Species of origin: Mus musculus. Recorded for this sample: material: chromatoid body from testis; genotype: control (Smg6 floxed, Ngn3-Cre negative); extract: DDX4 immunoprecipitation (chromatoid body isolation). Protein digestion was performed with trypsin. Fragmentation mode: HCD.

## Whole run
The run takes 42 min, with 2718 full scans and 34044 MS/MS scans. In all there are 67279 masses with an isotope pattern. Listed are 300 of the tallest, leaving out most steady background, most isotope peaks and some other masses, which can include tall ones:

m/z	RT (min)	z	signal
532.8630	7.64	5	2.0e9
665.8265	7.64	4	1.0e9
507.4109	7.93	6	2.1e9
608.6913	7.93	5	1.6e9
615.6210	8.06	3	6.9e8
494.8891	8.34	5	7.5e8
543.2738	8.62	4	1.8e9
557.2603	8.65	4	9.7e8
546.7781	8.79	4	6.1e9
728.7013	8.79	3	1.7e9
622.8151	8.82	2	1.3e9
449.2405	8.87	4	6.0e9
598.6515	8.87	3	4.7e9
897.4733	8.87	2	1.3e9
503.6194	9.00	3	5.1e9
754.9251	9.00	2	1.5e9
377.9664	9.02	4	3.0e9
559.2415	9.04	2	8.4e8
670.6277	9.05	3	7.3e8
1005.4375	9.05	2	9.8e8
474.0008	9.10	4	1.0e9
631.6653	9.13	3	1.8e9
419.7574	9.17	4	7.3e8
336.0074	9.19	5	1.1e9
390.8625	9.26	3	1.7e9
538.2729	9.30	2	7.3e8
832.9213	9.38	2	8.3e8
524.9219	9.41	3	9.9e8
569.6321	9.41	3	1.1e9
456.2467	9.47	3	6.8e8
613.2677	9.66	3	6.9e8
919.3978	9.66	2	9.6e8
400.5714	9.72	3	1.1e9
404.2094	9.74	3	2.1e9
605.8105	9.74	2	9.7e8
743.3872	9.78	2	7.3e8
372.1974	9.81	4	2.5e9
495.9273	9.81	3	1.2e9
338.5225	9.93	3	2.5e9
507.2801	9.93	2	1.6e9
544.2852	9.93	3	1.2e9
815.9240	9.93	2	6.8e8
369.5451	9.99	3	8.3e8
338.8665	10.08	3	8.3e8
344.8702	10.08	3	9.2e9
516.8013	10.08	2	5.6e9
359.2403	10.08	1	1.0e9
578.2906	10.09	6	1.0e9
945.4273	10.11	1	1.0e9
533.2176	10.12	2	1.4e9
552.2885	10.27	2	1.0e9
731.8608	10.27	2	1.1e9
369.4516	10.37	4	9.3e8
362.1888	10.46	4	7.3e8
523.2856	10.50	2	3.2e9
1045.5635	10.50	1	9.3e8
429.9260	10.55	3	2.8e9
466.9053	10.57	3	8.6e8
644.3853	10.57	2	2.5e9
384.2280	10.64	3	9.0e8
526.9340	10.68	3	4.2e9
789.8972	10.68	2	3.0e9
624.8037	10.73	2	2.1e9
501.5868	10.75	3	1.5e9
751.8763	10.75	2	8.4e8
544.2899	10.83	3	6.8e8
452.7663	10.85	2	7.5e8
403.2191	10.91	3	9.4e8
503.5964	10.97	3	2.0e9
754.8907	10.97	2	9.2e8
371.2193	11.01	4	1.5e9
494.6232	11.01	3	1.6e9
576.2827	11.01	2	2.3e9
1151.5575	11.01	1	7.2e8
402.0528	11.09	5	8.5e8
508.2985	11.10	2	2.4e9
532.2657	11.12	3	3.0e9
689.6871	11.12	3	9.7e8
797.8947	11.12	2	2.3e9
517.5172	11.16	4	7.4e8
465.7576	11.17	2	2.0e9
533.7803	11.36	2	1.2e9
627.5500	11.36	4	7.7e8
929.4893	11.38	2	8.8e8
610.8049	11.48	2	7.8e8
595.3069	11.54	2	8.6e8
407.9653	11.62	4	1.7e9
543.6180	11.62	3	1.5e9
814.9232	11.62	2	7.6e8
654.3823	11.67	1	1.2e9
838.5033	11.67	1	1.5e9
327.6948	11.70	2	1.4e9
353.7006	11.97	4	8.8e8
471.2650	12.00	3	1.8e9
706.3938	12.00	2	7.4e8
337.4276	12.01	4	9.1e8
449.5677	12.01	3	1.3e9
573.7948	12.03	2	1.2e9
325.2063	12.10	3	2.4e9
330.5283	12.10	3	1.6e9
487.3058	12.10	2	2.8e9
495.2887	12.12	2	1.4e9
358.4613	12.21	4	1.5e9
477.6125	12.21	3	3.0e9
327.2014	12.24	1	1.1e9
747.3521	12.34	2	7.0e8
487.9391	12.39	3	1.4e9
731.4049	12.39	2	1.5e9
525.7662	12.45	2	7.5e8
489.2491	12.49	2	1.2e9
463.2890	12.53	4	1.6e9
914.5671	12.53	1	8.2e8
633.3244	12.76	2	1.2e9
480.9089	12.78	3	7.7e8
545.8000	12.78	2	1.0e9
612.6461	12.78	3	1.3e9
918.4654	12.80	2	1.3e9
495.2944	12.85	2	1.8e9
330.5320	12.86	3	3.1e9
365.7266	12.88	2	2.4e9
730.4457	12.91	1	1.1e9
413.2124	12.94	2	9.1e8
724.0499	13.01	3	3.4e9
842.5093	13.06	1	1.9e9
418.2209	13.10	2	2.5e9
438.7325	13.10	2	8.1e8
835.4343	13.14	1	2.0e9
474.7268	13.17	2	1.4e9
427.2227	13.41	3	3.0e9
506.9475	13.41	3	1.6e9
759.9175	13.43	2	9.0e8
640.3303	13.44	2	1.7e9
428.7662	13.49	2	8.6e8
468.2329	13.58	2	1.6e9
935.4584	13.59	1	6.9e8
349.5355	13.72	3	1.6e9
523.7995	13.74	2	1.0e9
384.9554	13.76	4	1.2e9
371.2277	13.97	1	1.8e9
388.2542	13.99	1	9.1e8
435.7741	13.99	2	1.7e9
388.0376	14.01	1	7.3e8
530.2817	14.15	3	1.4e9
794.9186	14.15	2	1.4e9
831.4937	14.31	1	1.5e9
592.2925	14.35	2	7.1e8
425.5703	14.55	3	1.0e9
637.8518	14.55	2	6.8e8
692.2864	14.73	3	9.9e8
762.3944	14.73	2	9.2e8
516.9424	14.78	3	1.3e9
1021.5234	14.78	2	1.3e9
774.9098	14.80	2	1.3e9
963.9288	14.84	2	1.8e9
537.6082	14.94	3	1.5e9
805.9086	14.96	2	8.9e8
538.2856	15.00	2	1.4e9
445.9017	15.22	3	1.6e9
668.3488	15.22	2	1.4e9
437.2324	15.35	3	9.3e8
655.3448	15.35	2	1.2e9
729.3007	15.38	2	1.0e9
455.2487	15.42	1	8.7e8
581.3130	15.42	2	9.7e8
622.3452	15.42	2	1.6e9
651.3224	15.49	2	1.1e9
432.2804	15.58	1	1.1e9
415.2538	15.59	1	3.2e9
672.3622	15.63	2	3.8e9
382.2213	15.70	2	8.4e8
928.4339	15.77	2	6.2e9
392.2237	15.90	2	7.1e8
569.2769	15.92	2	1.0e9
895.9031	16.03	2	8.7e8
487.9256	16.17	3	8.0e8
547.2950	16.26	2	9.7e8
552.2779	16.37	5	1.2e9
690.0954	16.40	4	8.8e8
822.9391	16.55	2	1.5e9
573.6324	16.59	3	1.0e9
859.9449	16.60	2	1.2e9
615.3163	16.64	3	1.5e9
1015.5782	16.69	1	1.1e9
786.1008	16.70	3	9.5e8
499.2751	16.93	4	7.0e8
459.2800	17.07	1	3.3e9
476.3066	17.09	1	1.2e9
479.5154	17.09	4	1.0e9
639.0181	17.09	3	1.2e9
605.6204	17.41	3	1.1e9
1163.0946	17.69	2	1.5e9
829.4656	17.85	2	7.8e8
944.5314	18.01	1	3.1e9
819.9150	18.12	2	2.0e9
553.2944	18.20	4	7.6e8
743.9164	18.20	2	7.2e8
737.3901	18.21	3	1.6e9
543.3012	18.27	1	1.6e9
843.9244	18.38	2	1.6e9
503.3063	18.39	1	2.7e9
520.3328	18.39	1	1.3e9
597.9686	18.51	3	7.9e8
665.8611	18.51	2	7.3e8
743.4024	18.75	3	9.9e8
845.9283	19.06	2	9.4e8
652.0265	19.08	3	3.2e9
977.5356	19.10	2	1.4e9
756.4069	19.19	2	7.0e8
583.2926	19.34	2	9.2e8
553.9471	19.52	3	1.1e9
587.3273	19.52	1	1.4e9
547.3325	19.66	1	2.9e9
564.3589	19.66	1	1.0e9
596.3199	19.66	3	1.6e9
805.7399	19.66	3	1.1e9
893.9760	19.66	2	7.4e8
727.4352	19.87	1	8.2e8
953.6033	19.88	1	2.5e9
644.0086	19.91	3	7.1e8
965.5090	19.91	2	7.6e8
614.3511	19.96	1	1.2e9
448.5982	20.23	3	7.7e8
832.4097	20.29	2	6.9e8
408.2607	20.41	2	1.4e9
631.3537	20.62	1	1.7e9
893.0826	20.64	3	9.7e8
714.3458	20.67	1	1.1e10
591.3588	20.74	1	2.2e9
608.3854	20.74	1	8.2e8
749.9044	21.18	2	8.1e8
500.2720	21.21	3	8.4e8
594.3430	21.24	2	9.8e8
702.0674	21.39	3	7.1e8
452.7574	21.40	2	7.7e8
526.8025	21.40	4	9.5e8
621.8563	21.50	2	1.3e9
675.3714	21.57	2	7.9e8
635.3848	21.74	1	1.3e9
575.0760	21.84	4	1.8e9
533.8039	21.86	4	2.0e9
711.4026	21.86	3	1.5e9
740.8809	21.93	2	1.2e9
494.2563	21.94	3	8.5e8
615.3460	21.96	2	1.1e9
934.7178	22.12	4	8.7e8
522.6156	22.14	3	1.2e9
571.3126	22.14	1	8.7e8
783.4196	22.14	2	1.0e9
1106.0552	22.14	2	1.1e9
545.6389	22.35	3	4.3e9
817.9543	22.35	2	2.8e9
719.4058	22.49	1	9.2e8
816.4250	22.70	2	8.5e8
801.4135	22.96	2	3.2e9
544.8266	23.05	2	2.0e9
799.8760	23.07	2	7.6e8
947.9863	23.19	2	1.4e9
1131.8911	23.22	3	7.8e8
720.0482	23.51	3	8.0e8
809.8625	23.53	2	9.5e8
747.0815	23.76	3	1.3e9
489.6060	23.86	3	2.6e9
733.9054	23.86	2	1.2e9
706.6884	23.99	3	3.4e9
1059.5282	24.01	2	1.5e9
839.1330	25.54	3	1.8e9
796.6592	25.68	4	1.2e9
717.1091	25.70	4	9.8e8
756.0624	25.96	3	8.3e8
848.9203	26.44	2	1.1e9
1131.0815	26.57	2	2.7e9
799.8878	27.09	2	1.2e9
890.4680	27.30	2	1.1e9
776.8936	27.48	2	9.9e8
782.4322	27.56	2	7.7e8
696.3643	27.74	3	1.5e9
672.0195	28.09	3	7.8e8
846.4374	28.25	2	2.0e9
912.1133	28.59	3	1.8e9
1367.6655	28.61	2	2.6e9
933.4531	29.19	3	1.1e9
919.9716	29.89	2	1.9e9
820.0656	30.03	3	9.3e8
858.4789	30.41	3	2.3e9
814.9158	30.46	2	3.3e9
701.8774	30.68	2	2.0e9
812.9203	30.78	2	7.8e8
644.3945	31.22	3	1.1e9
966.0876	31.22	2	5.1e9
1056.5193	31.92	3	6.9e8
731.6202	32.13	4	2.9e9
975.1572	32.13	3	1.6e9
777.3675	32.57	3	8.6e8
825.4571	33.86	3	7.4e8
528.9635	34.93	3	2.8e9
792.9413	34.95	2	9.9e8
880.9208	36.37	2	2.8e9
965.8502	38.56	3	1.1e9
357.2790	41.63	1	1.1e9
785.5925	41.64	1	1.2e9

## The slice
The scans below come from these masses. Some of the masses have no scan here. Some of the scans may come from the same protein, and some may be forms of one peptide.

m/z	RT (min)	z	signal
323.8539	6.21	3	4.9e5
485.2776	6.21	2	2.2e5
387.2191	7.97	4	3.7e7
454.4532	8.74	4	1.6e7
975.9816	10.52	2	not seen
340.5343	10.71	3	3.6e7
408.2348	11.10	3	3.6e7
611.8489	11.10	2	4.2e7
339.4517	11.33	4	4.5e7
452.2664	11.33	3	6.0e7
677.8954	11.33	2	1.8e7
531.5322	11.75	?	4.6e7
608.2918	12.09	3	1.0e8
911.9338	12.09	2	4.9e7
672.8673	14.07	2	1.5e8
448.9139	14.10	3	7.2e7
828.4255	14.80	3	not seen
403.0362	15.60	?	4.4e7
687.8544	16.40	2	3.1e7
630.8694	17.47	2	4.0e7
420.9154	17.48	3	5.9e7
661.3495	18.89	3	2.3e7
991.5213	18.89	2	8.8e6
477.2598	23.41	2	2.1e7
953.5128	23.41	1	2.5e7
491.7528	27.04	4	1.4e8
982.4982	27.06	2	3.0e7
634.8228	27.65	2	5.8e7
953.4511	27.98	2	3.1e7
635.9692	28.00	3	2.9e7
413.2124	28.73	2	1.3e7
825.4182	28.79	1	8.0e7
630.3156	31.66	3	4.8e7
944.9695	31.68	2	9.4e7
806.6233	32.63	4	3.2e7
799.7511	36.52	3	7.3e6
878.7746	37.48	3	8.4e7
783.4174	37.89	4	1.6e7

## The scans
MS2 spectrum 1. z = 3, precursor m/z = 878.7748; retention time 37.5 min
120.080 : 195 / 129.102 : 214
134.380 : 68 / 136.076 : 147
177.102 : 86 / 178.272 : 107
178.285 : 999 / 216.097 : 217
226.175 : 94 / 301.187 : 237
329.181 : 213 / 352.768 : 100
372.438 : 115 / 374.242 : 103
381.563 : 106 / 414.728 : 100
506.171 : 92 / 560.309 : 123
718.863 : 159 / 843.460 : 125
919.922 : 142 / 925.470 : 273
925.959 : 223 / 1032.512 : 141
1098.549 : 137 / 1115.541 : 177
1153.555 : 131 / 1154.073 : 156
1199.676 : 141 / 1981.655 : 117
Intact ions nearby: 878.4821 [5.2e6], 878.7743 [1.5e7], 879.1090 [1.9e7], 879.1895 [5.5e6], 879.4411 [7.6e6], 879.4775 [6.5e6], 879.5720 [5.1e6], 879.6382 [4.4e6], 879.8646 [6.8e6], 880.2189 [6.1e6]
Fragment ions: y3+ 374.242, y5+ 560.309, y17++ 925.470, y19++ 1032.512, y21++ 1153.555, b3+ 216.097, b4+ 329.181, y1-H2O+ 129.102, a4+ 301.187, Imm-F 120.080
Putative peptide: SAGIIEDVGGEVQNMLEKFGADINK (0.90)

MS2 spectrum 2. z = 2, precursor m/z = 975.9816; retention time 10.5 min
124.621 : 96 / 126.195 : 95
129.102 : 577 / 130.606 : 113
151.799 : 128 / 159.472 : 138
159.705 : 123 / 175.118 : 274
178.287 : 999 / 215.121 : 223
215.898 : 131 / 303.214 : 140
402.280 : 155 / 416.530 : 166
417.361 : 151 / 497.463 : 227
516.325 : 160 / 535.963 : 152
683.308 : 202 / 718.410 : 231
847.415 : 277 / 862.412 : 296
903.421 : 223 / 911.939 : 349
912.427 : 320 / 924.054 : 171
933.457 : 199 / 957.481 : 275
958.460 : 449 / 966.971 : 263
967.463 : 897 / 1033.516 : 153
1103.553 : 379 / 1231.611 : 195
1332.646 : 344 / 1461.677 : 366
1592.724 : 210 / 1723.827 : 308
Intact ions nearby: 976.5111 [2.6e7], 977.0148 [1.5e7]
Fragment ions: y2+ 303.214, y3+ 402.280, y4+ 516.325, y6+ 718.410, y9+ 1103.553, y10+ 1231.611, y11+ 1332.646, y13+ 1592.724, y14+ 1723.827, y14++ 862.412, y15++ 911.939, y1-H2O+ 129.102, y8-H2O+ 957.481, y15-NH3++ 903.421, b8-H2O+ 958.460, precursor-H2O++ 966.971, precursor-NH3++ 967.463
Putative peptide: KVMMETQQQEMANVRK (0.99)

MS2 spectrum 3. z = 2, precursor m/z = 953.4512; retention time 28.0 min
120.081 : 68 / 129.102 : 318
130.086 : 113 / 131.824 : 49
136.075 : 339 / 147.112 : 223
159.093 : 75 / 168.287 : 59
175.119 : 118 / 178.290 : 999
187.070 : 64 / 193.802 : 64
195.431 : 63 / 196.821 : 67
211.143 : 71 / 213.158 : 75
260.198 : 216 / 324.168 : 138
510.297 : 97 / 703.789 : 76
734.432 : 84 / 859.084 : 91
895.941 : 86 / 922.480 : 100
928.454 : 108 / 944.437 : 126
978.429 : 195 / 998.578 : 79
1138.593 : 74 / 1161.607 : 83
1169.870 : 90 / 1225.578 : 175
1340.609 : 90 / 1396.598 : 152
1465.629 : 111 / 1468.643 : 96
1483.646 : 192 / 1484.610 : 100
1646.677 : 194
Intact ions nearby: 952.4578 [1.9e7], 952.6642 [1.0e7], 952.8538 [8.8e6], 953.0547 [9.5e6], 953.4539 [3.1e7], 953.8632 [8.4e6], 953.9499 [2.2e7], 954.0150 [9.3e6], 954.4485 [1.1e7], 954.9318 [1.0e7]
Fragment ions: y1+ 147.112, y2+ 260.198, y4+ 510.297, y8+ 928.454, y15++ 895.941, b2+ 187.070, b8+ 978.429, b12+ 1396.598, b13+ 1483.646, b14+ 1646.677, y1-H2O+ 129.102, y1-NH3+ 130.086, b13-H2O+ 1465.629, precursor-H2O++ 944.437, Imm-F 120.081, Imm-Y 136.075
Putative peptide: DAEMDRIFSTTESYLK (0.90)

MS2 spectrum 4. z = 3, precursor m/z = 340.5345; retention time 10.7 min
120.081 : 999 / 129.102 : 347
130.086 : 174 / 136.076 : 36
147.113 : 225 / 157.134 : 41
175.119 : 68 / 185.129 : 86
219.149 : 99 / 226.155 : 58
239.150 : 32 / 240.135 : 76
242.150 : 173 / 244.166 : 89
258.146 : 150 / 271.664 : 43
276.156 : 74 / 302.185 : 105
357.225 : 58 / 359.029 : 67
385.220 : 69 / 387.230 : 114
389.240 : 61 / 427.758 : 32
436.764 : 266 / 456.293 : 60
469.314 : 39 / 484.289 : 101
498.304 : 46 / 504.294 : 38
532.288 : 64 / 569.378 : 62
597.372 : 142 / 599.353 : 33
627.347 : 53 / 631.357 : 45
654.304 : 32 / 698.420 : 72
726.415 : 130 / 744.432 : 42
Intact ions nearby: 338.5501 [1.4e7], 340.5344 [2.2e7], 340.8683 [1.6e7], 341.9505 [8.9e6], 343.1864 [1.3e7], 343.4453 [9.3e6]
Fragment ions: y1+ 147.113, y2+ 276.156, y3+ 389.240, y6++ 387.230, y7++ 436.764, b4+ 532.288, b5+ 631.357, y1-H2O+ 129.102, y1-NH3+ 130.086, y2-H2O+ 258.146, y7-H2O++ 427.758, a2+ 219.149, a4+ 504.294, internal-VRE 385.220, internal-VREV 484.289, internal-REVL 498.304, Imm-F 120.081
Putative peptide: FVREVLEK (0.99)

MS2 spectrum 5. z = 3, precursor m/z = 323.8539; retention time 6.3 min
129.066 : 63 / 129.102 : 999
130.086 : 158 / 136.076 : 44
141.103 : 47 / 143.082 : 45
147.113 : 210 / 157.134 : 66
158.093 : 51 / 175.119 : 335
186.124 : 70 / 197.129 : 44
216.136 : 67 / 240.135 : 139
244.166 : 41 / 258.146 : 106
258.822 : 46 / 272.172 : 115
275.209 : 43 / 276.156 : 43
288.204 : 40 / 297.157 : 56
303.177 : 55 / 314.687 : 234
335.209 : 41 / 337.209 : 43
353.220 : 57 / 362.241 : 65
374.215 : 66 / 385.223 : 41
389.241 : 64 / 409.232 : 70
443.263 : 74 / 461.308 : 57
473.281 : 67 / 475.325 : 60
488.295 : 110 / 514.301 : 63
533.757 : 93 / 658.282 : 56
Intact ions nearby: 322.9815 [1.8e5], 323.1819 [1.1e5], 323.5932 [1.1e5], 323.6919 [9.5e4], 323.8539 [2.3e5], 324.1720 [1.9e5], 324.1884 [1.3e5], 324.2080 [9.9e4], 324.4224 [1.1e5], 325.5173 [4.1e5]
Fragment ions: y1+ 147.113, y4+ 443.263, y5+ 514.301, b2+ 143.082, y1-H2O+ 129.102, y1-NH3+ 130.086, y2-NH3+ 258.146
Putative peptide: AAGQKAPAQK (0.90)

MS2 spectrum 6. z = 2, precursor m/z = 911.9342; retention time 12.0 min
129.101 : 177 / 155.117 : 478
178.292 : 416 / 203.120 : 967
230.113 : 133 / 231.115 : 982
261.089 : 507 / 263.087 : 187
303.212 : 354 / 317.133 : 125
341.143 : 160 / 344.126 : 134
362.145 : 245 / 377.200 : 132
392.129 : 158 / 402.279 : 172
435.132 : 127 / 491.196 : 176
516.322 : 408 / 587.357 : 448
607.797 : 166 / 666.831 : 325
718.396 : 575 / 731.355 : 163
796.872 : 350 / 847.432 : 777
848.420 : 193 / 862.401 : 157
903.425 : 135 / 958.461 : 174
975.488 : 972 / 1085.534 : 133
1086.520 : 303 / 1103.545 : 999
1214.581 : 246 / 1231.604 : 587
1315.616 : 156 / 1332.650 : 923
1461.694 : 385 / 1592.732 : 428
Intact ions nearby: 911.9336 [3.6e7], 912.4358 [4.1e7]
Compared with scan 2, the neutral mass is about 128.09 Da lighter. The peaks in common include scan 2's y3+, y4+, y6+, y9+, y10+, y11+, y13+ and y14++.
Fragment ions: y2+ 303.212, y3+ 402.279, y4+ 516.322, y5+ 587.357, y6+ 718.396, y7+ 847.432, y8+ 975.488, y9+ 1103.545, y10+ 1231.604, y11+ 1332.650, y11++ 666.831, y12+ 1461.694, y12++ 731.355, y13+ 1592.732, y13++ 796.872, y14++ 862.401, b2+ 231.115, b4+ 491.196, y1-H2O+ 129.101, y8-NH3+ 958.461, y9-H2O+ 1085.534, y9-NH3+ 1086.520, y10-NH3+ 1214.581, y10-NH3++ 607.797, y11-NH3+ 1315.616, a2+ 203.120, precursor-NH3++ 903.425, internal-TQ 230.113, internal-ME 261.089, internal-MM 263.087, internal-MME 392.129
Putative peptide: VMMETQQQEMANVRK (0.99)

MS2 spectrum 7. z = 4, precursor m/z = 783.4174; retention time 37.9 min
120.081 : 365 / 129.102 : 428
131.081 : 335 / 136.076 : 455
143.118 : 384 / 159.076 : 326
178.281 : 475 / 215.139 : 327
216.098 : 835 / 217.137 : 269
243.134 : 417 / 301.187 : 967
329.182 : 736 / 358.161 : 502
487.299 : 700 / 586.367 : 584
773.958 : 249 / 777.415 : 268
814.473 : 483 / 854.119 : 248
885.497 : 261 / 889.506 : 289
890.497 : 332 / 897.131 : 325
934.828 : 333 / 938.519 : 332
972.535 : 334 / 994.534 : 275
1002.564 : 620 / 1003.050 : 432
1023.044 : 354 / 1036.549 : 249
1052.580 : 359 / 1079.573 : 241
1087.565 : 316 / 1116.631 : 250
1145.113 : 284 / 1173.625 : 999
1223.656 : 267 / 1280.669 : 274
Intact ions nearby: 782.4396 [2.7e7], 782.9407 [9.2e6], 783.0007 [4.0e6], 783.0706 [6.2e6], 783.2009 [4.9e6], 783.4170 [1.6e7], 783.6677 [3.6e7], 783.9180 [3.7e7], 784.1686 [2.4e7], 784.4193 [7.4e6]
Compared with scan 1, the neutral mass is about 496.34 Da heavier. Shared peaks include that scan's b3+ and b4+. Shifted by that mass, divided by the ion's charge: scan 1's y17++ to 1173.625 (y22++ here), y19++ to 1280.669 (y24++ here).
Fragment ions: y17++ 938.519, y21++ 1145.113, y22++ 1173.625, y24++ 1280.669, y24+++ 854.119, y25+++ 897.131, y26+++ 934.828, b2+ 159.076, b3+ 216.098, b4+ 329.182, y1-H2O+ 129.102, a2+ 131.081, a4+ 301.187, internal-IED 358.161, Imm-F 120.081
Putative peptide: SAGIIEDVGGEVQNMLEKFGADINKALLAK (0.90)

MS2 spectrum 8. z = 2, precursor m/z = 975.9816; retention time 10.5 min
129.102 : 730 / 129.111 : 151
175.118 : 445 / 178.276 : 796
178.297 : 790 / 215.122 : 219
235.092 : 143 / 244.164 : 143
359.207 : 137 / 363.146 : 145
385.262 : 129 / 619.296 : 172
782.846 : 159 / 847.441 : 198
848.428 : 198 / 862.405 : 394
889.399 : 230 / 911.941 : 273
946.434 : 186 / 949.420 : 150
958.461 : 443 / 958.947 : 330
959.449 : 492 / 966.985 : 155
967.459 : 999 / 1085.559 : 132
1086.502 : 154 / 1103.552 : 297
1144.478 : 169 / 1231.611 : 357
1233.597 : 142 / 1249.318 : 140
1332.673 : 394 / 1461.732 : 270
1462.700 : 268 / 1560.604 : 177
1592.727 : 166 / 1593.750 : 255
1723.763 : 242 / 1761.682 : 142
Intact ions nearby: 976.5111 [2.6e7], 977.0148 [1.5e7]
Same precursor as scan 2 and at about the same time. Shared peaks include scan 2's y9+, y10+, y11+, y13+, y14++ and y15++.
Fragment ions: y7+ 847.441, y9+ 1103.552, y10+ 1231.611, y11+ 1332.673, y12+ 1461.732, y13+ 1592.727, y14+ 1723.763, y14++ 862.405, y15++ 911.941, b3+ 359.207, b5+ 619.296, y1-H2O+ 129.102, y3-NH3+ 385.262, y9-H2O+ 1085.559, b8-H2O+ 958.461, b8-NH3+ 959.449, b9-H2O+ 1086.502, precursor-H2O++ 966.985, precursor-NH3++ 967.459, Imm-R 129.111
Putative peptide: KVMMETQQQEMANVRK (0.99)

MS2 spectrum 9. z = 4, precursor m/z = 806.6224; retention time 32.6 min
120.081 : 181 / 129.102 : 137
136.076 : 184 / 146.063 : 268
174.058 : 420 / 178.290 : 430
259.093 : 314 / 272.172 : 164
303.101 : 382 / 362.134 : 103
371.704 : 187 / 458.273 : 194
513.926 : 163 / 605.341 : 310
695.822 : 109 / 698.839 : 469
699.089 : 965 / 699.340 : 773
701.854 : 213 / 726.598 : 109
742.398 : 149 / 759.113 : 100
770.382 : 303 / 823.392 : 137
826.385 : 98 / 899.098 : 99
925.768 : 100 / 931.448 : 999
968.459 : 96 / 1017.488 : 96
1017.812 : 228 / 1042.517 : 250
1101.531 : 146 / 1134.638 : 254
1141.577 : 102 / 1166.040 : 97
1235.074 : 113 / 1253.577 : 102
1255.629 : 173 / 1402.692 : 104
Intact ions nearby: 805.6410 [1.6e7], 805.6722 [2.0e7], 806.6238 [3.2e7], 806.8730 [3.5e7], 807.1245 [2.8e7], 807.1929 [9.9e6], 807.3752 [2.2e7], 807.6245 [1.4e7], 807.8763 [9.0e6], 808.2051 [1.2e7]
Fragment ions: y2+ 272.172, y4+ 458.273, y5+ 605.341, y6+ 742.398, y6++ 371.704, y9+ 1042.517, y11+ 1255.629, y12+ 1402.692, y12++ 701.854, y13++ 770.382, y13+++ 513.926, y19++ 1101.531, y20++ 1166.040, y21+++ 823.392, y24+++ 899.098, y25+++ 931.448, y25++++ 698.839, b1+ 174.058, b2+ 303.101, a1+ 146.063, internal-EE 259.093, Imm-F 120.081, y25++++ iso1 699.089, y25++++ iso2 699.340
Putative peptide: [Acetyl]-MEEPGGLHESAEDLFHFNVGGWHFSVPR (0.99)

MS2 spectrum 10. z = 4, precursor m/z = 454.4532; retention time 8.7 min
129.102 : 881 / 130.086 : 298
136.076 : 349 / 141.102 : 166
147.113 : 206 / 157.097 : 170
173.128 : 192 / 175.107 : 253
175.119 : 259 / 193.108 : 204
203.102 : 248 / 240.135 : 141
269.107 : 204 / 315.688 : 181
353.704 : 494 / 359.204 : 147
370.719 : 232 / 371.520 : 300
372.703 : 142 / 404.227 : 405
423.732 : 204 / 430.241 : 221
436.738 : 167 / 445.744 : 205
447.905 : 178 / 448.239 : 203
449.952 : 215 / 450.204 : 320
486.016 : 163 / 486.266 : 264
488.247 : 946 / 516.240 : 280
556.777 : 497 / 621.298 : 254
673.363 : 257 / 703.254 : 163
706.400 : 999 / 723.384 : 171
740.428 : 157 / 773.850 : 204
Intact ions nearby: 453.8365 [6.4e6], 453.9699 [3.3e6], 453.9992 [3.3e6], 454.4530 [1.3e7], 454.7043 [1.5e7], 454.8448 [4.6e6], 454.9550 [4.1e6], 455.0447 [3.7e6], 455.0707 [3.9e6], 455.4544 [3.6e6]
Fragment ions: y1+ 175.119, y5++ 315.688, y8++ 488.247, y9++ 556.777, y9+++ 371.520, y10++ 621.298, y13++ 773.850, y13+++ 516.240, b2+ 269.107, b6+ 703.254, precursor-H2O++++ 449.952, precursor-H2O++++ iso1 450.204
Putative peptide: HMSSMEHSEEGLRER (0.90)

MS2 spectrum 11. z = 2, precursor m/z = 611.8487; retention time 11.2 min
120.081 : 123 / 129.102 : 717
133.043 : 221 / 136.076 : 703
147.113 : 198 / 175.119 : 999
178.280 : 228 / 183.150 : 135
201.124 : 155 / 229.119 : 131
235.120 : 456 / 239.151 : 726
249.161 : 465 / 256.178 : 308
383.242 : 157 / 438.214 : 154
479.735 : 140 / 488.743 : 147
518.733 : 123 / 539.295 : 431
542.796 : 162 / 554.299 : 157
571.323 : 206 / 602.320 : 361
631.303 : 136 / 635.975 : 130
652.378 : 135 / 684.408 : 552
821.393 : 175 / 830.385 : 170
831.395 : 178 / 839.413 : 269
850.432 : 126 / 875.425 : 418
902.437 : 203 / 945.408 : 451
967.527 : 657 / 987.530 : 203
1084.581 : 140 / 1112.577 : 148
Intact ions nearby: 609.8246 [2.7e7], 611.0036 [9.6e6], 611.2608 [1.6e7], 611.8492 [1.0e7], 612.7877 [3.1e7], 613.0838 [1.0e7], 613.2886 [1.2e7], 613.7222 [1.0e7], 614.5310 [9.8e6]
Fragment ions: y1+ 175.119, y5+ 571.323, y6+ 684.408, y9+ 967.527, b2+ 256.178, b5+ 539.295, b6+ 652.378, y5-NH3+ 554.299, b2-NH3+ 239.151
Putative peptide: VRPADIPVAER (0.90)

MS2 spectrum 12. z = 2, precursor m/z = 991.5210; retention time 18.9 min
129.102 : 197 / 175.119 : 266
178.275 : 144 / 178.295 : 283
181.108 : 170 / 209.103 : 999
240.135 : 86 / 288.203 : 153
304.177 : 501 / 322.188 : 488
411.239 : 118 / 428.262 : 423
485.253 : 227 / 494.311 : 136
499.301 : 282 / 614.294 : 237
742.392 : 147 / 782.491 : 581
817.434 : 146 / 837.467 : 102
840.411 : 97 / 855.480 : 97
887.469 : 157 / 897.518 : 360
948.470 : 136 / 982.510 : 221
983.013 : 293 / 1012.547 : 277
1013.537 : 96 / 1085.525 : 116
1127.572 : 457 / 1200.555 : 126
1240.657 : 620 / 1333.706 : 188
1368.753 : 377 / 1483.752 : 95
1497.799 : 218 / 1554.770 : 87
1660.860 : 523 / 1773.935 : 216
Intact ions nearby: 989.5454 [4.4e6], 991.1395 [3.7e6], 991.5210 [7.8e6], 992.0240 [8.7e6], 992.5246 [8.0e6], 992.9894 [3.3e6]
Fragment ions: y1+ 175.119, y4+ 428.262, y5+ 499.301, y8+ 782.491, y9+ 897.518, y10+ 1012.547, y11+ 1127.572, y12+ 1240.657, y13+ 1368.753, y14+ 1497.799, y15+ 1660.860, y16+ 1773.935, y16++ 887.469, b2+ 209.103, b3+ 322.188, b4+ 485.253, b5+ 614.294, b6+ 742.392, b7+ 855.480, b9+ 1085.525, b10+ 1200.555, b13+ 1483.752, b14+ 1554.770, y4-NH3+ 411.239, b3-H2O+ 304.177, b7-H2O+ 837.467, a2+ 181.108, precursor-H2O++ 982.510, precursor-NH3++ 983.013
Putative peptide: HAIYEKLDDDGLIAPGVR (0.99)

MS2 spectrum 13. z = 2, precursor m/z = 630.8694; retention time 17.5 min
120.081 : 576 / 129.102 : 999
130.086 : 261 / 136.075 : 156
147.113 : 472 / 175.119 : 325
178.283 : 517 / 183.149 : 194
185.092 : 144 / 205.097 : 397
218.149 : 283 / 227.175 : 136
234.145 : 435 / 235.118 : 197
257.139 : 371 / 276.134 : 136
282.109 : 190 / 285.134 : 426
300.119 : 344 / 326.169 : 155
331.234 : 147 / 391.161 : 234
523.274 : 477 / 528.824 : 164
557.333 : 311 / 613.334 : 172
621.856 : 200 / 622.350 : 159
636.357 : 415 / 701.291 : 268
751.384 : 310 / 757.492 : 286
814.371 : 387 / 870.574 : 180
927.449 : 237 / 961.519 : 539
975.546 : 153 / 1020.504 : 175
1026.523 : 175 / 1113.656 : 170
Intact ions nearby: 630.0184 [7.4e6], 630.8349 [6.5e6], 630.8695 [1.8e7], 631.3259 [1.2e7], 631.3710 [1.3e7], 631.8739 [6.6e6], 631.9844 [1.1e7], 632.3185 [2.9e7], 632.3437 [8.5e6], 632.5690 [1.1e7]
Fragment ions: y1+ 147.113, y2+ 218.149, y3+ 331.234, y7+ 757.492, y8+ 870.574, y10++ 528.824, y11+ 1113.656, y11++ 557.333, b2+ 205.097, b3+ 276.134, b4+ 391.161, y1-H2O+ 129.102, y1-NH3+ 130.086, precursor-NH3++ 622.350, Imm-F 120.081
Putative peptide: FGADINKALLAK (0.99)

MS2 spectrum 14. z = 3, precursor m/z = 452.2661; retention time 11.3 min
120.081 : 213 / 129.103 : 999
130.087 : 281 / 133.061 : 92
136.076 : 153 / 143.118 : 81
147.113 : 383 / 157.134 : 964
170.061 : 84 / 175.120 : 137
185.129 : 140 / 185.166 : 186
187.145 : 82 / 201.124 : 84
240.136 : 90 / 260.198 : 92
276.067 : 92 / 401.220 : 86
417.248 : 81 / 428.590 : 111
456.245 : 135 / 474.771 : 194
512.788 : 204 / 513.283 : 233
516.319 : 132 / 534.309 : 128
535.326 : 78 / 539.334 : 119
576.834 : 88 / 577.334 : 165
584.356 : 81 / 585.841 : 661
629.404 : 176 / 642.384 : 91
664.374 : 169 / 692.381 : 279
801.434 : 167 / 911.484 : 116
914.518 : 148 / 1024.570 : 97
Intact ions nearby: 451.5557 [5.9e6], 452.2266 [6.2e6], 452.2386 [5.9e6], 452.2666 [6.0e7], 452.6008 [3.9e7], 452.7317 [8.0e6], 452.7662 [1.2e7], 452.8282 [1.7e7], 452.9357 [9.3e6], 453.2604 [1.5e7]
Fragment ions: y1+ 147.113, y2+ 260.198, y4+ 535.326, y5+ 664.374, y6+ 801.434, y6++ 401.220, y7+ 914.518, y9++ 585.841, y10++ 642.384, y10+++ 428.590, b2+ 185.129, b8++ 474.771, y1-H2O+ 129.103, y1-NH3+ 130.087, y8-H2O+ 1024.570, y8-H2O++ 512.788, y8-NH3++ 513.283, y9-H2O++ 576.834, a2+ 157.134, Imm-F 120.081
Putative peptide: AIKQIHEQFIK (0.99)

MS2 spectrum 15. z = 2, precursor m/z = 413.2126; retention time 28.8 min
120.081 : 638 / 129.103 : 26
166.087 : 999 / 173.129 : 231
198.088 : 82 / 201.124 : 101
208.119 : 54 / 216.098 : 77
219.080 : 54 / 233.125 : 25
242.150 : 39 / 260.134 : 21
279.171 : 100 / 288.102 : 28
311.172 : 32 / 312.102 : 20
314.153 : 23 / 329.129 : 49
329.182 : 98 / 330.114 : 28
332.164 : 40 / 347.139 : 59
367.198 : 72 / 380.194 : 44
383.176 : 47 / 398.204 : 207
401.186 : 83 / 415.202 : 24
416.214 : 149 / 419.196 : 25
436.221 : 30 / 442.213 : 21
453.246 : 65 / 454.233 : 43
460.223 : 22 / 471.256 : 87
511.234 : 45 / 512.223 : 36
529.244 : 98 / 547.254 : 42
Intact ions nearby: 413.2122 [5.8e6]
Fragment ions: y1+ 166.087, y2+ 279.171, b2+ 201.124, b3+ 329.182, b4+ 416.214, b5+ 547.254, b3-H2O+ 311.172, b4-H2O+ 398.204, b5-H2O+ 529.244, a2+ 173.129, internal-QS-H2O 198.088, internal-QS 216.098, internal-SM 219.080, internal-LQ 242.150, internal-SML-H2O 314.153, internal-QSM-H2O 329.129, internal-SML 332.164, internal-QSM 347.139, internal-LQSM 460.223, Imm-F 120.081
Putative peptide: SLQSMLF (0.98)

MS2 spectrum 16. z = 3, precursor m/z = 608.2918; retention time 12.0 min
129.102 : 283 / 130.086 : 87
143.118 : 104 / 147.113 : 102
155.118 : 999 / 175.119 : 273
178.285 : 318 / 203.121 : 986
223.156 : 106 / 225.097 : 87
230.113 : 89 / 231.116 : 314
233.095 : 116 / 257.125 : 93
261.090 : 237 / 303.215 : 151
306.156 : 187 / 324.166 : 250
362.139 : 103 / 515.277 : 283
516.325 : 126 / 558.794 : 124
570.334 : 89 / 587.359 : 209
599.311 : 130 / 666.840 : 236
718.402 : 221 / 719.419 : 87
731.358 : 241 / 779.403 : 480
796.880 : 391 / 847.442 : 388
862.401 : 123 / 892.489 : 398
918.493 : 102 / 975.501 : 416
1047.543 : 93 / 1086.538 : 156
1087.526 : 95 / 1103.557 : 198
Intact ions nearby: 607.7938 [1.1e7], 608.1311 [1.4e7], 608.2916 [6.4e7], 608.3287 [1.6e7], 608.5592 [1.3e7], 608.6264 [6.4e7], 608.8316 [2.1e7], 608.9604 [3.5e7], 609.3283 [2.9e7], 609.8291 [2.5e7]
Same neutral mass as scan 6, at another charge and at about the same time. The peaks in common include scan 6's y6+, y7+, y8+, y9+, y11++, y12++, y13++ and y14++.
Fragment ions: y1+ 147.113, y2+ 303.215, y4+ 516.325, y5+ 587.359, y6+ 718.402, y7+ 847.442, y8+ 975.501, y9+ 1103.557, y11++ 666.840, y12++ 731.358, y13++ 796.880, y14++ 862.401, b2+ 231.116, y1-H2O+ 129.102, y1-NH3+ 130.086, y5-NH3+ 570.334, y9-NH3+ 1086.538, a2+ 203.121, internal-TQ 230.113, internal-ME-CO 233.095, internal-QQ 257.125, internal-ME 261.090, internal-MET 362.139
Putative peptide: VMMETQQQEMANVRK (0.99)

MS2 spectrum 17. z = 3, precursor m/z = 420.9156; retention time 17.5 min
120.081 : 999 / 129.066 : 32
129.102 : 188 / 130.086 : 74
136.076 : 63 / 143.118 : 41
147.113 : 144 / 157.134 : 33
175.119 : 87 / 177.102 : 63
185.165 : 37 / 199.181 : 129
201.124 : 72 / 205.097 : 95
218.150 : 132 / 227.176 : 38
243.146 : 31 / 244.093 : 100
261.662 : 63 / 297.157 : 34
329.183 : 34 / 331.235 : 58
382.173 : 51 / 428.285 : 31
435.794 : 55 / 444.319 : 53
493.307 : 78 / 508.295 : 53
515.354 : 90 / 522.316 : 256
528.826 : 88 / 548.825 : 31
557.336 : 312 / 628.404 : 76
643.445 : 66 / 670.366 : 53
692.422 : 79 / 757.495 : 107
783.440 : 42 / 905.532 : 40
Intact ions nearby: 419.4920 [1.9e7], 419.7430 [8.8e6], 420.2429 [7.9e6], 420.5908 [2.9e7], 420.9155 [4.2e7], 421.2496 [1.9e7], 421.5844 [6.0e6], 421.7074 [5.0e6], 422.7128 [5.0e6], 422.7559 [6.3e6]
Same neutral mass as scan 13, in a different charge state and at about the same time. Recurring here: scan 13's b2+, y1+, y2+, y3+, y7+, y10++ and y11++.
Fragment ions: y1+ 147.113, y2+ 218.150, y3+ 331.235, y4+ 444.319, y5+ 515.354, y7+ 757.495, y8++ 435.794, y9++ 493.307, y10++ 528.826, y11++ 557.336, b2+ 205.097, y1-H2O+ 129.102, y1-NH3+ 130.086, y2-NH3+ 201.124, y11-NH3++ 548.825, a2+ 177.102, internal-GA 129.066, internal-LL-CO 199.181, internal-LL 227.176, internal-NK 243.146, internal-GAD 244.093, Imm-F 120.081
Putative peptide: FGADINKALLAK (0.99)

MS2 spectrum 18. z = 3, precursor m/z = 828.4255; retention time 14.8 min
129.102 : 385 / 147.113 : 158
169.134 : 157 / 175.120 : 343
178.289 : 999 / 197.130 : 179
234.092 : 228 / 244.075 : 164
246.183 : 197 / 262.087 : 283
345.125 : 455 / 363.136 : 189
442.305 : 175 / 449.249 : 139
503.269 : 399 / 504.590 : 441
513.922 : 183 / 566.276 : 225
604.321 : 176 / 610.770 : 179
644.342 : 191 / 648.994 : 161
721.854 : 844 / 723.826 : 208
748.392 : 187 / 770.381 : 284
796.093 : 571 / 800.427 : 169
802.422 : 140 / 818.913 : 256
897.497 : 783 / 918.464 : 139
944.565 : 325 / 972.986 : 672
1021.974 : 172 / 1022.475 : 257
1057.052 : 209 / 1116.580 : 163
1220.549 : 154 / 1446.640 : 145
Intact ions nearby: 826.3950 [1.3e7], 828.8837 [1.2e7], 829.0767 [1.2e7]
Fragment ions: y1+ 147.113, y4+ 503.269, y5+ 604.321, y7+ 800.427, y8+ 897.497, y8++ 449.249, b2+ 262.087, b3+ 363.136, y1-H2O+ 129.102, b2-H2O+ 244.075, b3-H2O+ 345.125, a2+ 234.092
Putative peptide: C[Carbamidomethyl]TTINLTQKPDAKDPPVTPMQK (0.90)

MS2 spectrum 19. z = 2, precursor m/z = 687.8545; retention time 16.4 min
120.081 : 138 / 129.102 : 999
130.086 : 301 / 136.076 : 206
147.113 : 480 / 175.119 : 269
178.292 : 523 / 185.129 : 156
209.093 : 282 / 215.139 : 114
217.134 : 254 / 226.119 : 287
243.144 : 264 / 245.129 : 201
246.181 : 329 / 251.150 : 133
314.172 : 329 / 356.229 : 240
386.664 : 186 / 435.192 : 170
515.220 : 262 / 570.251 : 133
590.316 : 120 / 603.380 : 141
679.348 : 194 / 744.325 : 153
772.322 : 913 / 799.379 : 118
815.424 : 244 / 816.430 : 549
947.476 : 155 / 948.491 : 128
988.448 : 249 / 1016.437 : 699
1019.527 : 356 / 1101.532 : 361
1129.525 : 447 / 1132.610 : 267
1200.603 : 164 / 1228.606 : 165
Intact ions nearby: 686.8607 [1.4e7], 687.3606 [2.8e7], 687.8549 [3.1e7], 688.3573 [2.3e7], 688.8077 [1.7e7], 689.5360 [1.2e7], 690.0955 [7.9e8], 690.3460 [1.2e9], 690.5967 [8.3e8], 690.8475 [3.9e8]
Fragment ions: y1+ 147.113, y2+ 246.181, y5+ 603.380, b4+ 515.220, b6+ 772.322, b6++ 386.664, b7++ 435.192, b8+ 1016.437, b9+ 1129.525, b10+ 1228.606, y1-H2O+ 129.102, y1-NH3+ 130.086, a6+ 744.325, a8+ 988.448, a9+ 1101.532, a10+ 1200.603, Imm-F 120.081
Putative peptide: [Acetyl]-SRNDQEPFLVK (0.99)

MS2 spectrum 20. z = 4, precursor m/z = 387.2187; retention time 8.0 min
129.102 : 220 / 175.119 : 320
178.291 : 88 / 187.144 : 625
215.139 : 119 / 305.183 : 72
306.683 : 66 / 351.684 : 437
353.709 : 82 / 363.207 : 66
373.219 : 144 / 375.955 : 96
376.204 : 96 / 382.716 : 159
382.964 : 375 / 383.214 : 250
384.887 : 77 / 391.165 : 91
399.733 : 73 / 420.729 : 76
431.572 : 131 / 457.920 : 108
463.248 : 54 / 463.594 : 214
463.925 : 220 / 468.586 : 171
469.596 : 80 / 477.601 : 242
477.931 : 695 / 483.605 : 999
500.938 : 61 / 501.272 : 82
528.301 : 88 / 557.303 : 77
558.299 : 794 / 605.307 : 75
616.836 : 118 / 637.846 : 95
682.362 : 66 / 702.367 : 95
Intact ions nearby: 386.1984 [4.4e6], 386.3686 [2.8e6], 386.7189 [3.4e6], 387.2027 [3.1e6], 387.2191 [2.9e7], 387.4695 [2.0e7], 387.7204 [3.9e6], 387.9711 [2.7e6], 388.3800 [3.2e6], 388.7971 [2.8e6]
Fragment ions: y1+ 175.119, y5+ 557.303, y7++ 376.204, y10-NH3++ 501.272, precursor-H2O++++ 382.716, precursor-NH3++++ 382.964, precursor-NH3++++ iso1 383.214
Putative peptide: [Acetyl]-MVLAAVPAPPPTSPR (0.60)

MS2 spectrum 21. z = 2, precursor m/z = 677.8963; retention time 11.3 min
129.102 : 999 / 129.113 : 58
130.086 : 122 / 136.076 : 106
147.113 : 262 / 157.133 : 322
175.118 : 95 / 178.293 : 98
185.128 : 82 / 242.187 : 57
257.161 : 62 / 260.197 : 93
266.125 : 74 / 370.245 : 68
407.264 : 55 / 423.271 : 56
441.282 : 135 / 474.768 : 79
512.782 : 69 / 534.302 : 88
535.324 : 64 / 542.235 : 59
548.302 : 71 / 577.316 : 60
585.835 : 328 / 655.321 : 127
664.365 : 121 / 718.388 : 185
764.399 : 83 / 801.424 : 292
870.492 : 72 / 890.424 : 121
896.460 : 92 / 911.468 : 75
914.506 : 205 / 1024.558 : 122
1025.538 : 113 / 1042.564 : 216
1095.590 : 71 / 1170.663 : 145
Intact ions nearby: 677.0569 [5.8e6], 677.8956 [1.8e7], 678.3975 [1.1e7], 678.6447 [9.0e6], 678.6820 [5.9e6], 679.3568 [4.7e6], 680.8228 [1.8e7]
Same neutral mass as scan 14, at another charge and at about the same time. Shared peaks include that scan's b8++, y1+, y2+, y4+, y5+, y6+, y7+ and y9++.
Fragment ions: y1+ 147.113, y2+ 260.197, y3+ 407.264, y4+ 535.324, y5+ 664.365, y6+ 801.424, y7+ 914.506, y8+ 1042.564, y9+ 1170.663, y9++ 585.835, b2+ 185.128, b4+ 441.282, b8++ 474.768, b9+ 1095.590, b9++ 548.302, y1-H2O+ 129.102, y1-NH3+ 130.086, y2-H2O+ 242.187, y8-H2O+ 1024.558, y8-NH3+ 1025.538, y8-H2O++ 512.782, y9-NH3++ 577.316, b4-H2O+ 423.271, a2+ 157.133, internal-KQ 257.161, internal-IKQ 370.245, internal-HEQF 542.235
Putative peptide: AIKQIHEQFIK (0.99)

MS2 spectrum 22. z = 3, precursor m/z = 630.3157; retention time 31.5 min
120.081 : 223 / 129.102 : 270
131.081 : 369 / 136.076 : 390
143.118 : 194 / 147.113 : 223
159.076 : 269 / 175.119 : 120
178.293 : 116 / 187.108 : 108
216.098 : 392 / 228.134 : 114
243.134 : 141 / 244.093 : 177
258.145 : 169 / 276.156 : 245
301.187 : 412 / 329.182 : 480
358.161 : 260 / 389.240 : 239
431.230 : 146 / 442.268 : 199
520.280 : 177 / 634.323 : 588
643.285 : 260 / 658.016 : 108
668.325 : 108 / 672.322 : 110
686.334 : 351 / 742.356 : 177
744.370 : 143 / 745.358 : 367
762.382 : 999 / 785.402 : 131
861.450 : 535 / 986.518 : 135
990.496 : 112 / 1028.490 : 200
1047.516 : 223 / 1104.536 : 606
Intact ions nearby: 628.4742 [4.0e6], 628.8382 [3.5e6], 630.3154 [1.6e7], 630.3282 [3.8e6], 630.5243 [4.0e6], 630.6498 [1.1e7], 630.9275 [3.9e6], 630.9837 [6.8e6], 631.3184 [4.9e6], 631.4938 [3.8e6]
Relative to scan 7, this peptide measures about 1241.72 Da lighter. The peaks in common include scan 7's b2+, b3+ and b4+.
Fragment ions: y1+ 147.113, y2+ 276.156, y3+ 389.240, y4+ 520.280, y5+ 634.323, y6+ 762.382, y7+ 861.450, y7++ 431.230, y8+ 990.496, y9+ 1047.516, y10+ 1104.536, b2+ 159.076, b3+ 216.098, b4+ 329.182, b5+ 442.268, b7+ 686.334, b8+ 785.402, b11+ 1028.490, y1-H2O+ 129.102, y2-H2O+ 258.145, y6-H2O+ 744.370, y6-NH3+ 745.358, b7-H2O+ 668.325, a2+ 131.081, a4+ 301.187, internal-VQ 228.134, internal-IE 243.134, internal-GGE 244.093, internal-IED 358.161
Putative peptide: SAGIIEDVGGEVQNMLEK (0.99)

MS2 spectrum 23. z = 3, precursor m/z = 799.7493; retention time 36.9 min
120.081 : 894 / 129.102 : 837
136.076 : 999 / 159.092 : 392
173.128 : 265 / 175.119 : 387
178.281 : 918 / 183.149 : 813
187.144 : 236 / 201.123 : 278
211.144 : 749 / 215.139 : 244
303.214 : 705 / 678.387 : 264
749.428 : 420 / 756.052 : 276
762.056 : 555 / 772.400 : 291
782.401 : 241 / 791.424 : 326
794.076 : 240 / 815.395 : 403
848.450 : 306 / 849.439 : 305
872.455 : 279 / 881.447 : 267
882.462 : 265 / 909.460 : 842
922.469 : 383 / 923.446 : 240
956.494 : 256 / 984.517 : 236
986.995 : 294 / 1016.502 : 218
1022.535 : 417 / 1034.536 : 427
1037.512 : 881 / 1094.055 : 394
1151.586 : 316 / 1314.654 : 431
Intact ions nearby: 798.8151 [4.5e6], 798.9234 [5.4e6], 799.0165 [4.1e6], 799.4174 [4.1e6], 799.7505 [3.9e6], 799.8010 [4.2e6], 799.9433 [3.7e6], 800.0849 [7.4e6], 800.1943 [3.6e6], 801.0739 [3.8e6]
Fragment ions: y1+ 175.119, y2+ 303.214, y5+ 678.387, y6+ 749.428, y7+ 909.460, y8+ 1022.535, y9+ 1151.586, y10+ 1314.654, y13++ 815.395, y15++ 922.469, y16++ 986.995, y17++ 1037.512, y18++ 1094.055, y19+++ 762.056, b2+ 211.144, b9+ 984.517, a2+ 183.149, precursor-NH3+++ 794.076, internal-IS-CO 173.128, internal-LT-CO 187.144, internal-IS 201.123, internal-LT 215.139, Imm-F 120.081, Imm-Y 136.076
Putative peptide: LPLTETISEVYELC[Carbamidomethyl]AFLDKR (0.99)

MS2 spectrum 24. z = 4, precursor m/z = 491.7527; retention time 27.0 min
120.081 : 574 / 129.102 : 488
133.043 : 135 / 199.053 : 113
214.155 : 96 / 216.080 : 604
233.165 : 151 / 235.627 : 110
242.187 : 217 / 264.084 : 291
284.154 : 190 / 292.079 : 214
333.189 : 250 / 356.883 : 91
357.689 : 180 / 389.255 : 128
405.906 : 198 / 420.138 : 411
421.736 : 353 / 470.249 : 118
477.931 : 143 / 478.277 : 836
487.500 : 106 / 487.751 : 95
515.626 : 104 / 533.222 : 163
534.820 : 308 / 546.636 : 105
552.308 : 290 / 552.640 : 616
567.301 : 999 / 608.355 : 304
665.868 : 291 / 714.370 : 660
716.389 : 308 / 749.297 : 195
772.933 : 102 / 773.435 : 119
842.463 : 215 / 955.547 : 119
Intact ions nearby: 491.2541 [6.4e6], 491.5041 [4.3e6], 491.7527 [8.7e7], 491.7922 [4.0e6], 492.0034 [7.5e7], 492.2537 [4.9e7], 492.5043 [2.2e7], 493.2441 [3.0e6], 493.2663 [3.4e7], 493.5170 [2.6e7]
Fragment ions: y3+ 333.189, y4+ 470.249, y4++ 235.627, y5+ 567.301, y5++ 284.154, y6+ 714.370, y6++ 357.689, y7+ 842.463, y7++ 421.736, y8+ 955.547, y8++ 478.277, y9++ 534.820, y9+++ 356.883, y10++ 608.355, y10+++ 405.906, y11++ 665.868, y12++ 716.389, y12+++ 477.931, y13++ 772.933, y13+++ 515.626, b2+ 292.079, b3+ 420.138, b4+ 533.222, b6+ 749.297, a1+ 133.043, a2+ 264.084, precursor-NH3++++ 487.500, internal-LK 242.187, internal-LKF 389.255, Imm-F 120.081, precursor-NH3++++ iso1 487.751, y13++ iso1 773.435
Putative peptide: C[Carbamidomethyl]MQLTDFILKFPHSAR (0.99)

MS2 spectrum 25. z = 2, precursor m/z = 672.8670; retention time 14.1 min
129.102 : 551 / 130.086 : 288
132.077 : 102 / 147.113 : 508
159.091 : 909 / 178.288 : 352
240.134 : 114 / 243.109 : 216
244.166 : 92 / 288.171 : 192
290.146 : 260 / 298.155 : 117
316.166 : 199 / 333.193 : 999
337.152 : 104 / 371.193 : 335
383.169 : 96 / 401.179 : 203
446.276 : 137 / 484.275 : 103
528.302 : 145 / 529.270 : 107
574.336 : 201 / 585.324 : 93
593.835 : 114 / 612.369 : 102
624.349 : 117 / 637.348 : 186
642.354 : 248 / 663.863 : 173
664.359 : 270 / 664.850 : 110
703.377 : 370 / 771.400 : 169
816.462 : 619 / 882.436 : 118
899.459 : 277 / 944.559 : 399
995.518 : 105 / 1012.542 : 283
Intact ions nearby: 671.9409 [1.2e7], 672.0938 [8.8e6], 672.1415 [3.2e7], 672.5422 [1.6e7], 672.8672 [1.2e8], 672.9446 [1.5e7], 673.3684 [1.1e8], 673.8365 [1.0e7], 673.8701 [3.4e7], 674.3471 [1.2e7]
Fragment ions: y1+ 147.113, y2+ 333.193, y3+ 446.276, y4+ 574.336, y5+ 703.377, y6+ 816.462, y7+ 944.559, y9++ 593.835, y10++ 637.348, b4+ 401.179, b5+ 529.270, b6+ 642.354, b7+ 771.400, b8+ 899.459, b9+ 1012.542, y1-H2O+ 129.102, y1-NH3+ 130.086, y2-NH3+ 316.166, y8-NH3++ 528.302, y9-NH3++ 585.324, b4-H2O+ 383.169, b6-H2O+ 624.349, b8-NH3+ 882.436, b9-NH3+ 995.518, precursor-H2O++ 663.863, precursor-NH3++ 664.359, internal-NQ 243.109, internal-IEQ 371.193, internal-IEQI 484.275, Imm-W 159.091
Putative peptide: ASNQKIEQIWK (0.99)

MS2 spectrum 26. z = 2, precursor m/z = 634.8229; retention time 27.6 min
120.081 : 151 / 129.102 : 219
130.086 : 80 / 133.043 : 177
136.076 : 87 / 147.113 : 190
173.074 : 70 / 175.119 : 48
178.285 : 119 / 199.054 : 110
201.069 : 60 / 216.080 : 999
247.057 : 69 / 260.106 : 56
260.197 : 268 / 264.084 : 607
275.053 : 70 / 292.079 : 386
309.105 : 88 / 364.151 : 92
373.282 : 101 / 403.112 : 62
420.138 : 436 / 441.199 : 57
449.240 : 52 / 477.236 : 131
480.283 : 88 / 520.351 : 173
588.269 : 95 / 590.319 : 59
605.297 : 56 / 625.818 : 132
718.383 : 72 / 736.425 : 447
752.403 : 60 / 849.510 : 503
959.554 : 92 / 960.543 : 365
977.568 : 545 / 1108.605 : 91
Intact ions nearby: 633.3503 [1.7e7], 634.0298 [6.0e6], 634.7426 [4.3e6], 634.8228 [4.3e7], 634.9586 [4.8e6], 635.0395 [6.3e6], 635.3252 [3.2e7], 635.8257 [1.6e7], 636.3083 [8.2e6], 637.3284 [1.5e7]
Relative to scan 24, this peptide measures about 695.35 Da lighter. Recurring here: scan 24's b2+ and b3+. Moved by the same mass: that scan's y7+ to 147.113 (y1+ here), y8+ to 260.197 (y2+ here).
Fragment ions: y1+ 147.113, y2+ 260.197, y3+ 373.282, y4+ 520.351, y6+ 736.425, y7+ 849.510, y8+ 977.568, y9+ 1108.605, b2+ 292.079, b3+ 420.138, y1-H2O+ 129.102, y1-NH3+ 130.086, y8-H2O+ 959.554, y8-NH3+ 960.543, y8-H2O++ 480.283, b3-NH3+ 403.112, a1+ 133.043, a2+ 264.084, precursor-H2O++ 625.818, internal-MQ 260.106, internal-TDF 364.151, internal-LTDF 477.236, Imm-F 120.081
Putative peptide: C[Carbamidomethyl]MQLTDFILK (0.99)

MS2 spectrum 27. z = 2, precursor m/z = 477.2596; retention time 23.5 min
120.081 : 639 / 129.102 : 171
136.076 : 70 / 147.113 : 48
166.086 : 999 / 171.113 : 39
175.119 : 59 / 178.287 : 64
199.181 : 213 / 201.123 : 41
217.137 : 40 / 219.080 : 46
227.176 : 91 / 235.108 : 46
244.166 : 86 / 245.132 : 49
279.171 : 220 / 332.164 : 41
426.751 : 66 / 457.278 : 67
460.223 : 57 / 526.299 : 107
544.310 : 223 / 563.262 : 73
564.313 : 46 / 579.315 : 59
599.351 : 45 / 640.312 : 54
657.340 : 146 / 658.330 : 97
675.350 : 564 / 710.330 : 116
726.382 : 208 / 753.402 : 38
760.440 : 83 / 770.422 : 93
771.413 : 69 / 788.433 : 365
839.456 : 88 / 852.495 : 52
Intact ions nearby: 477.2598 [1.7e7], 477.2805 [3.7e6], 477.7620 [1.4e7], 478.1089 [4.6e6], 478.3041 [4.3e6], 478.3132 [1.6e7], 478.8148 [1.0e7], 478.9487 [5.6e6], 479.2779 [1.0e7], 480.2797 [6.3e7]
Relative to scan 15, the neutral mass is about 128.09 Da heavier. Shared peaks include scan 15's y1+ and y2+. Moved by the same mass: that scan's b3+ to 457.278 (b4+ here), b4+ to 544.310 (b5+ here), b5+ to 675.350 (b6+ here).
Fragment ions: y1+ 166.086, y2+ 279.171, b4+ 457.278, b5+ 544.310, b6+ 675.350, b7+ 788.433, b5-H2O+ 526.299, b6-H2O+ 657.340, b6-NH3+ 658.330, b7-H2O+ 770.422, b7-NH3+ 771.413, a7+ 760.440, internal-SL 201.123, internal-ML-CO 217.137, internal-SM 219.080, internal-ML 245.132, internal-SML 332.164, internal-LQSM 460.223, Imm-F 120.081
Putative peptide: KSLQSMLF (0.99)

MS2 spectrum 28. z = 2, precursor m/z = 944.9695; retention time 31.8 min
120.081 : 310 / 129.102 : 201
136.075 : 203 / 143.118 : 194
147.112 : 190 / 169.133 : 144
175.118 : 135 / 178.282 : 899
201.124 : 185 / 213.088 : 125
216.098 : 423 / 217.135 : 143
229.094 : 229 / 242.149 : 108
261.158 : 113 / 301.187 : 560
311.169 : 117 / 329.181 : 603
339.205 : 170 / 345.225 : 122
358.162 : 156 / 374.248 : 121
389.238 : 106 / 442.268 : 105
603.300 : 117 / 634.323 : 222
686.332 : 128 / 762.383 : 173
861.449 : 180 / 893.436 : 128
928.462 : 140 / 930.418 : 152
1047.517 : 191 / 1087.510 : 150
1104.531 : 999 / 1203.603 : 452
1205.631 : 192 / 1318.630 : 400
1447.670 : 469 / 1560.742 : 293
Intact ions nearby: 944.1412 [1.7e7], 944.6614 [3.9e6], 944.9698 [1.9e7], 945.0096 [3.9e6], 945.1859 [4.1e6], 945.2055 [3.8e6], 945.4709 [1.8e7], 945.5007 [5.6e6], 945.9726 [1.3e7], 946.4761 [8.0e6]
The same neutral mass as scan 22, at another charge and at about the same time. Shared peaks include that scan's b7+, y1+, y3+, y5+, y6+, y7+, y9+ and y10+.
Fragment ions: y1+ 147.112, y3+ 389.238, y5+ 634.323, y6+ 762.383, y7+ 861.449, y9+ 1047.517, y10+ 1104.531, y11+ 1203.603, y12+ 1318.630, y13+ 1447.670, y14+ 1560.742, b3+ 216.098, b4+ 329.181, b5+ 442.268, b7+ 686.332, y1-H2O+ 129.102, y10-NH3+ 1087.510, b4-H2O+ 311.169, a4+ 301.187, internal-AGI 242.149, internal-IED 358.162
Putative peptide: SAGIIEDVGGEVQNMLEK (0.99)

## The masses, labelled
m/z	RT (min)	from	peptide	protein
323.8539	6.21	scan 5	AAGQKAPAQK	Rpl14
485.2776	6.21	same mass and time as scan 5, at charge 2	AAGQKAPAQK	Rpl14
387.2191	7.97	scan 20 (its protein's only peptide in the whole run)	[Acetyl]-MVLAAVPAPPPTSPR (uncertain)	Htra2, if the peptide is right (rests on one peptide)
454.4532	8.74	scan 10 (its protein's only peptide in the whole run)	HMSSMEHSEEGLRER	Bcas3 (rests on one peptide)
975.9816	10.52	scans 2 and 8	KVMMETQQQEMANVRK	Sycp3
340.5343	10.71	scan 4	FVREVLEK	Ncbp1
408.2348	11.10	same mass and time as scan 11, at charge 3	VRPADIPVAER	Kctd19
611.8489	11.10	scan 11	VRPADIPVAER	Kctd19
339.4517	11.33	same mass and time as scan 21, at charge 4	AIKQIHEQFIK	a variant or close relative of Sycp3
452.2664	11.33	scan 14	AIKQIHEQFIK	a variant or close relative of Sycp3
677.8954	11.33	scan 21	AIKQIHEQFIK	a variant or close relative of Sycp3
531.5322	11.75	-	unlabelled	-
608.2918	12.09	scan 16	VMMETQQQEMANVRK	Sycp3
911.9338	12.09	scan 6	VMMETQQQEMANVRK	Sycp3
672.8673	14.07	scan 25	ASNQKIEQIWK	Sycp3
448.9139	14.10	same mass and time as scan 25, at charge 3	ASNQKIEQIWK	Sycp3
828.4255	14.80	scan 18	C[Carbamidomethyl]TTINLTQKPDAKDPPVTPMQK	Kctd19
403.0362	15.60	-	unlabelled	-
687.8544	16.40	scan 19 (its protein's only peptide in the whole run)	[Acetyl]-SRNDQEPFLVK	Topbp1 (rests on one peptide)
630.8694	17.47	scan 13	FGADINKALLAK	Sycp3
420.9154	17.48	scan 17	FGADINKALLAK	Sycp3
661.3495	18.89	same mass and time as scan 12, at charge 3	HAIYEKLDDDGLIAPGVR	Polr2b
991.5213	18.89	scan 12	HAIYEKLDDDGLIAPGVR	Polr2b
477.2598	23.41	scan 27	KSLQSMLF	Sycp3
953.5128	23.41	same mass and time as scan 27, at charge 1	KSLQSMLF	Sycp3
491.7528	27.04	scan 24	C[Carbamidomethyl]MQLTDFILKFPHSAR	Rpl14
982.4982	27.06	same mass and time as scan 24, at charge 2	C[Carbamidomethyl]MQLTDFILKFPHSAR	Rpl14
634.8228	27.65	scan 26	C[Carbamidomethyl]MQLTDFILK	Rpl14
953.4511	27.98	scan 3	DAEMDRIFSTTESYLK	Ncbp1
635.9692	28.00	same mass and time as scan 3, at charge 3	DAEMDRIFSTTESYLK	Ncbp1
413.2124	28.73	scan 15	SLQSMLF	Sycp3
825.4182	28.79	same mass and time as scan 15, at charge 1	SLQSMLF	Sycp3
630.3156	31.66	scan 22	SAGIIEDVGGEVQNMLEK	Sycp3
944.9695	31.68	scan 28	SAGIIEDVGGEVQNMLEK	Sycp3
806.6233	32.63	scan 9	[Acetyl]-MEEPGGLHESAEDLFHFNVGGWHFSVPR	Kctd19
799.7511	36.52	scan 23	LPLTETISEVYELC[Carbamidomethyl]AFLDKR	Kctd19
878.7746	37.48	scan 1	SAGIIEDVGGEVQNMLEKFGADINK	Sycp3
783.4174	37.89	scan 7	SAGIIEDVGGEVQNMLEKFGADINKALLAK	Sycp3

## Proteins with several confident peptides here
- Scans 1, 2, 6, 7, 8, 13, 14, 15, 16, 17, 21, 22, 25, 27 and 28: 10 peptides of Synaptonemal complex protein 3 (Sycp3, P70281) or of its close relatives.
- Scans 3 and 4: 2 peptides of Nuclear cap-binding protein subunit 1 (Ncbp1, Q3UYV9). These scans cover residues 189-204 and 448-455 of its 790 residues.
- Scans 5, 24 and 26: 3 peptides of Large ribosomal subunit protein eL14 (Rpl14, Q9CR57). These scans cover residues 54-69 and 175-184 of its 217 residues.
- Scans 9, 11, 18 and 23: 4 peptides of BTB/POZ domain-containing protein KCTD19 (Kctd19, Q562E2). These scans cover residues 1-28, 114-124, 337-356 and 614-635 of its 927 residues.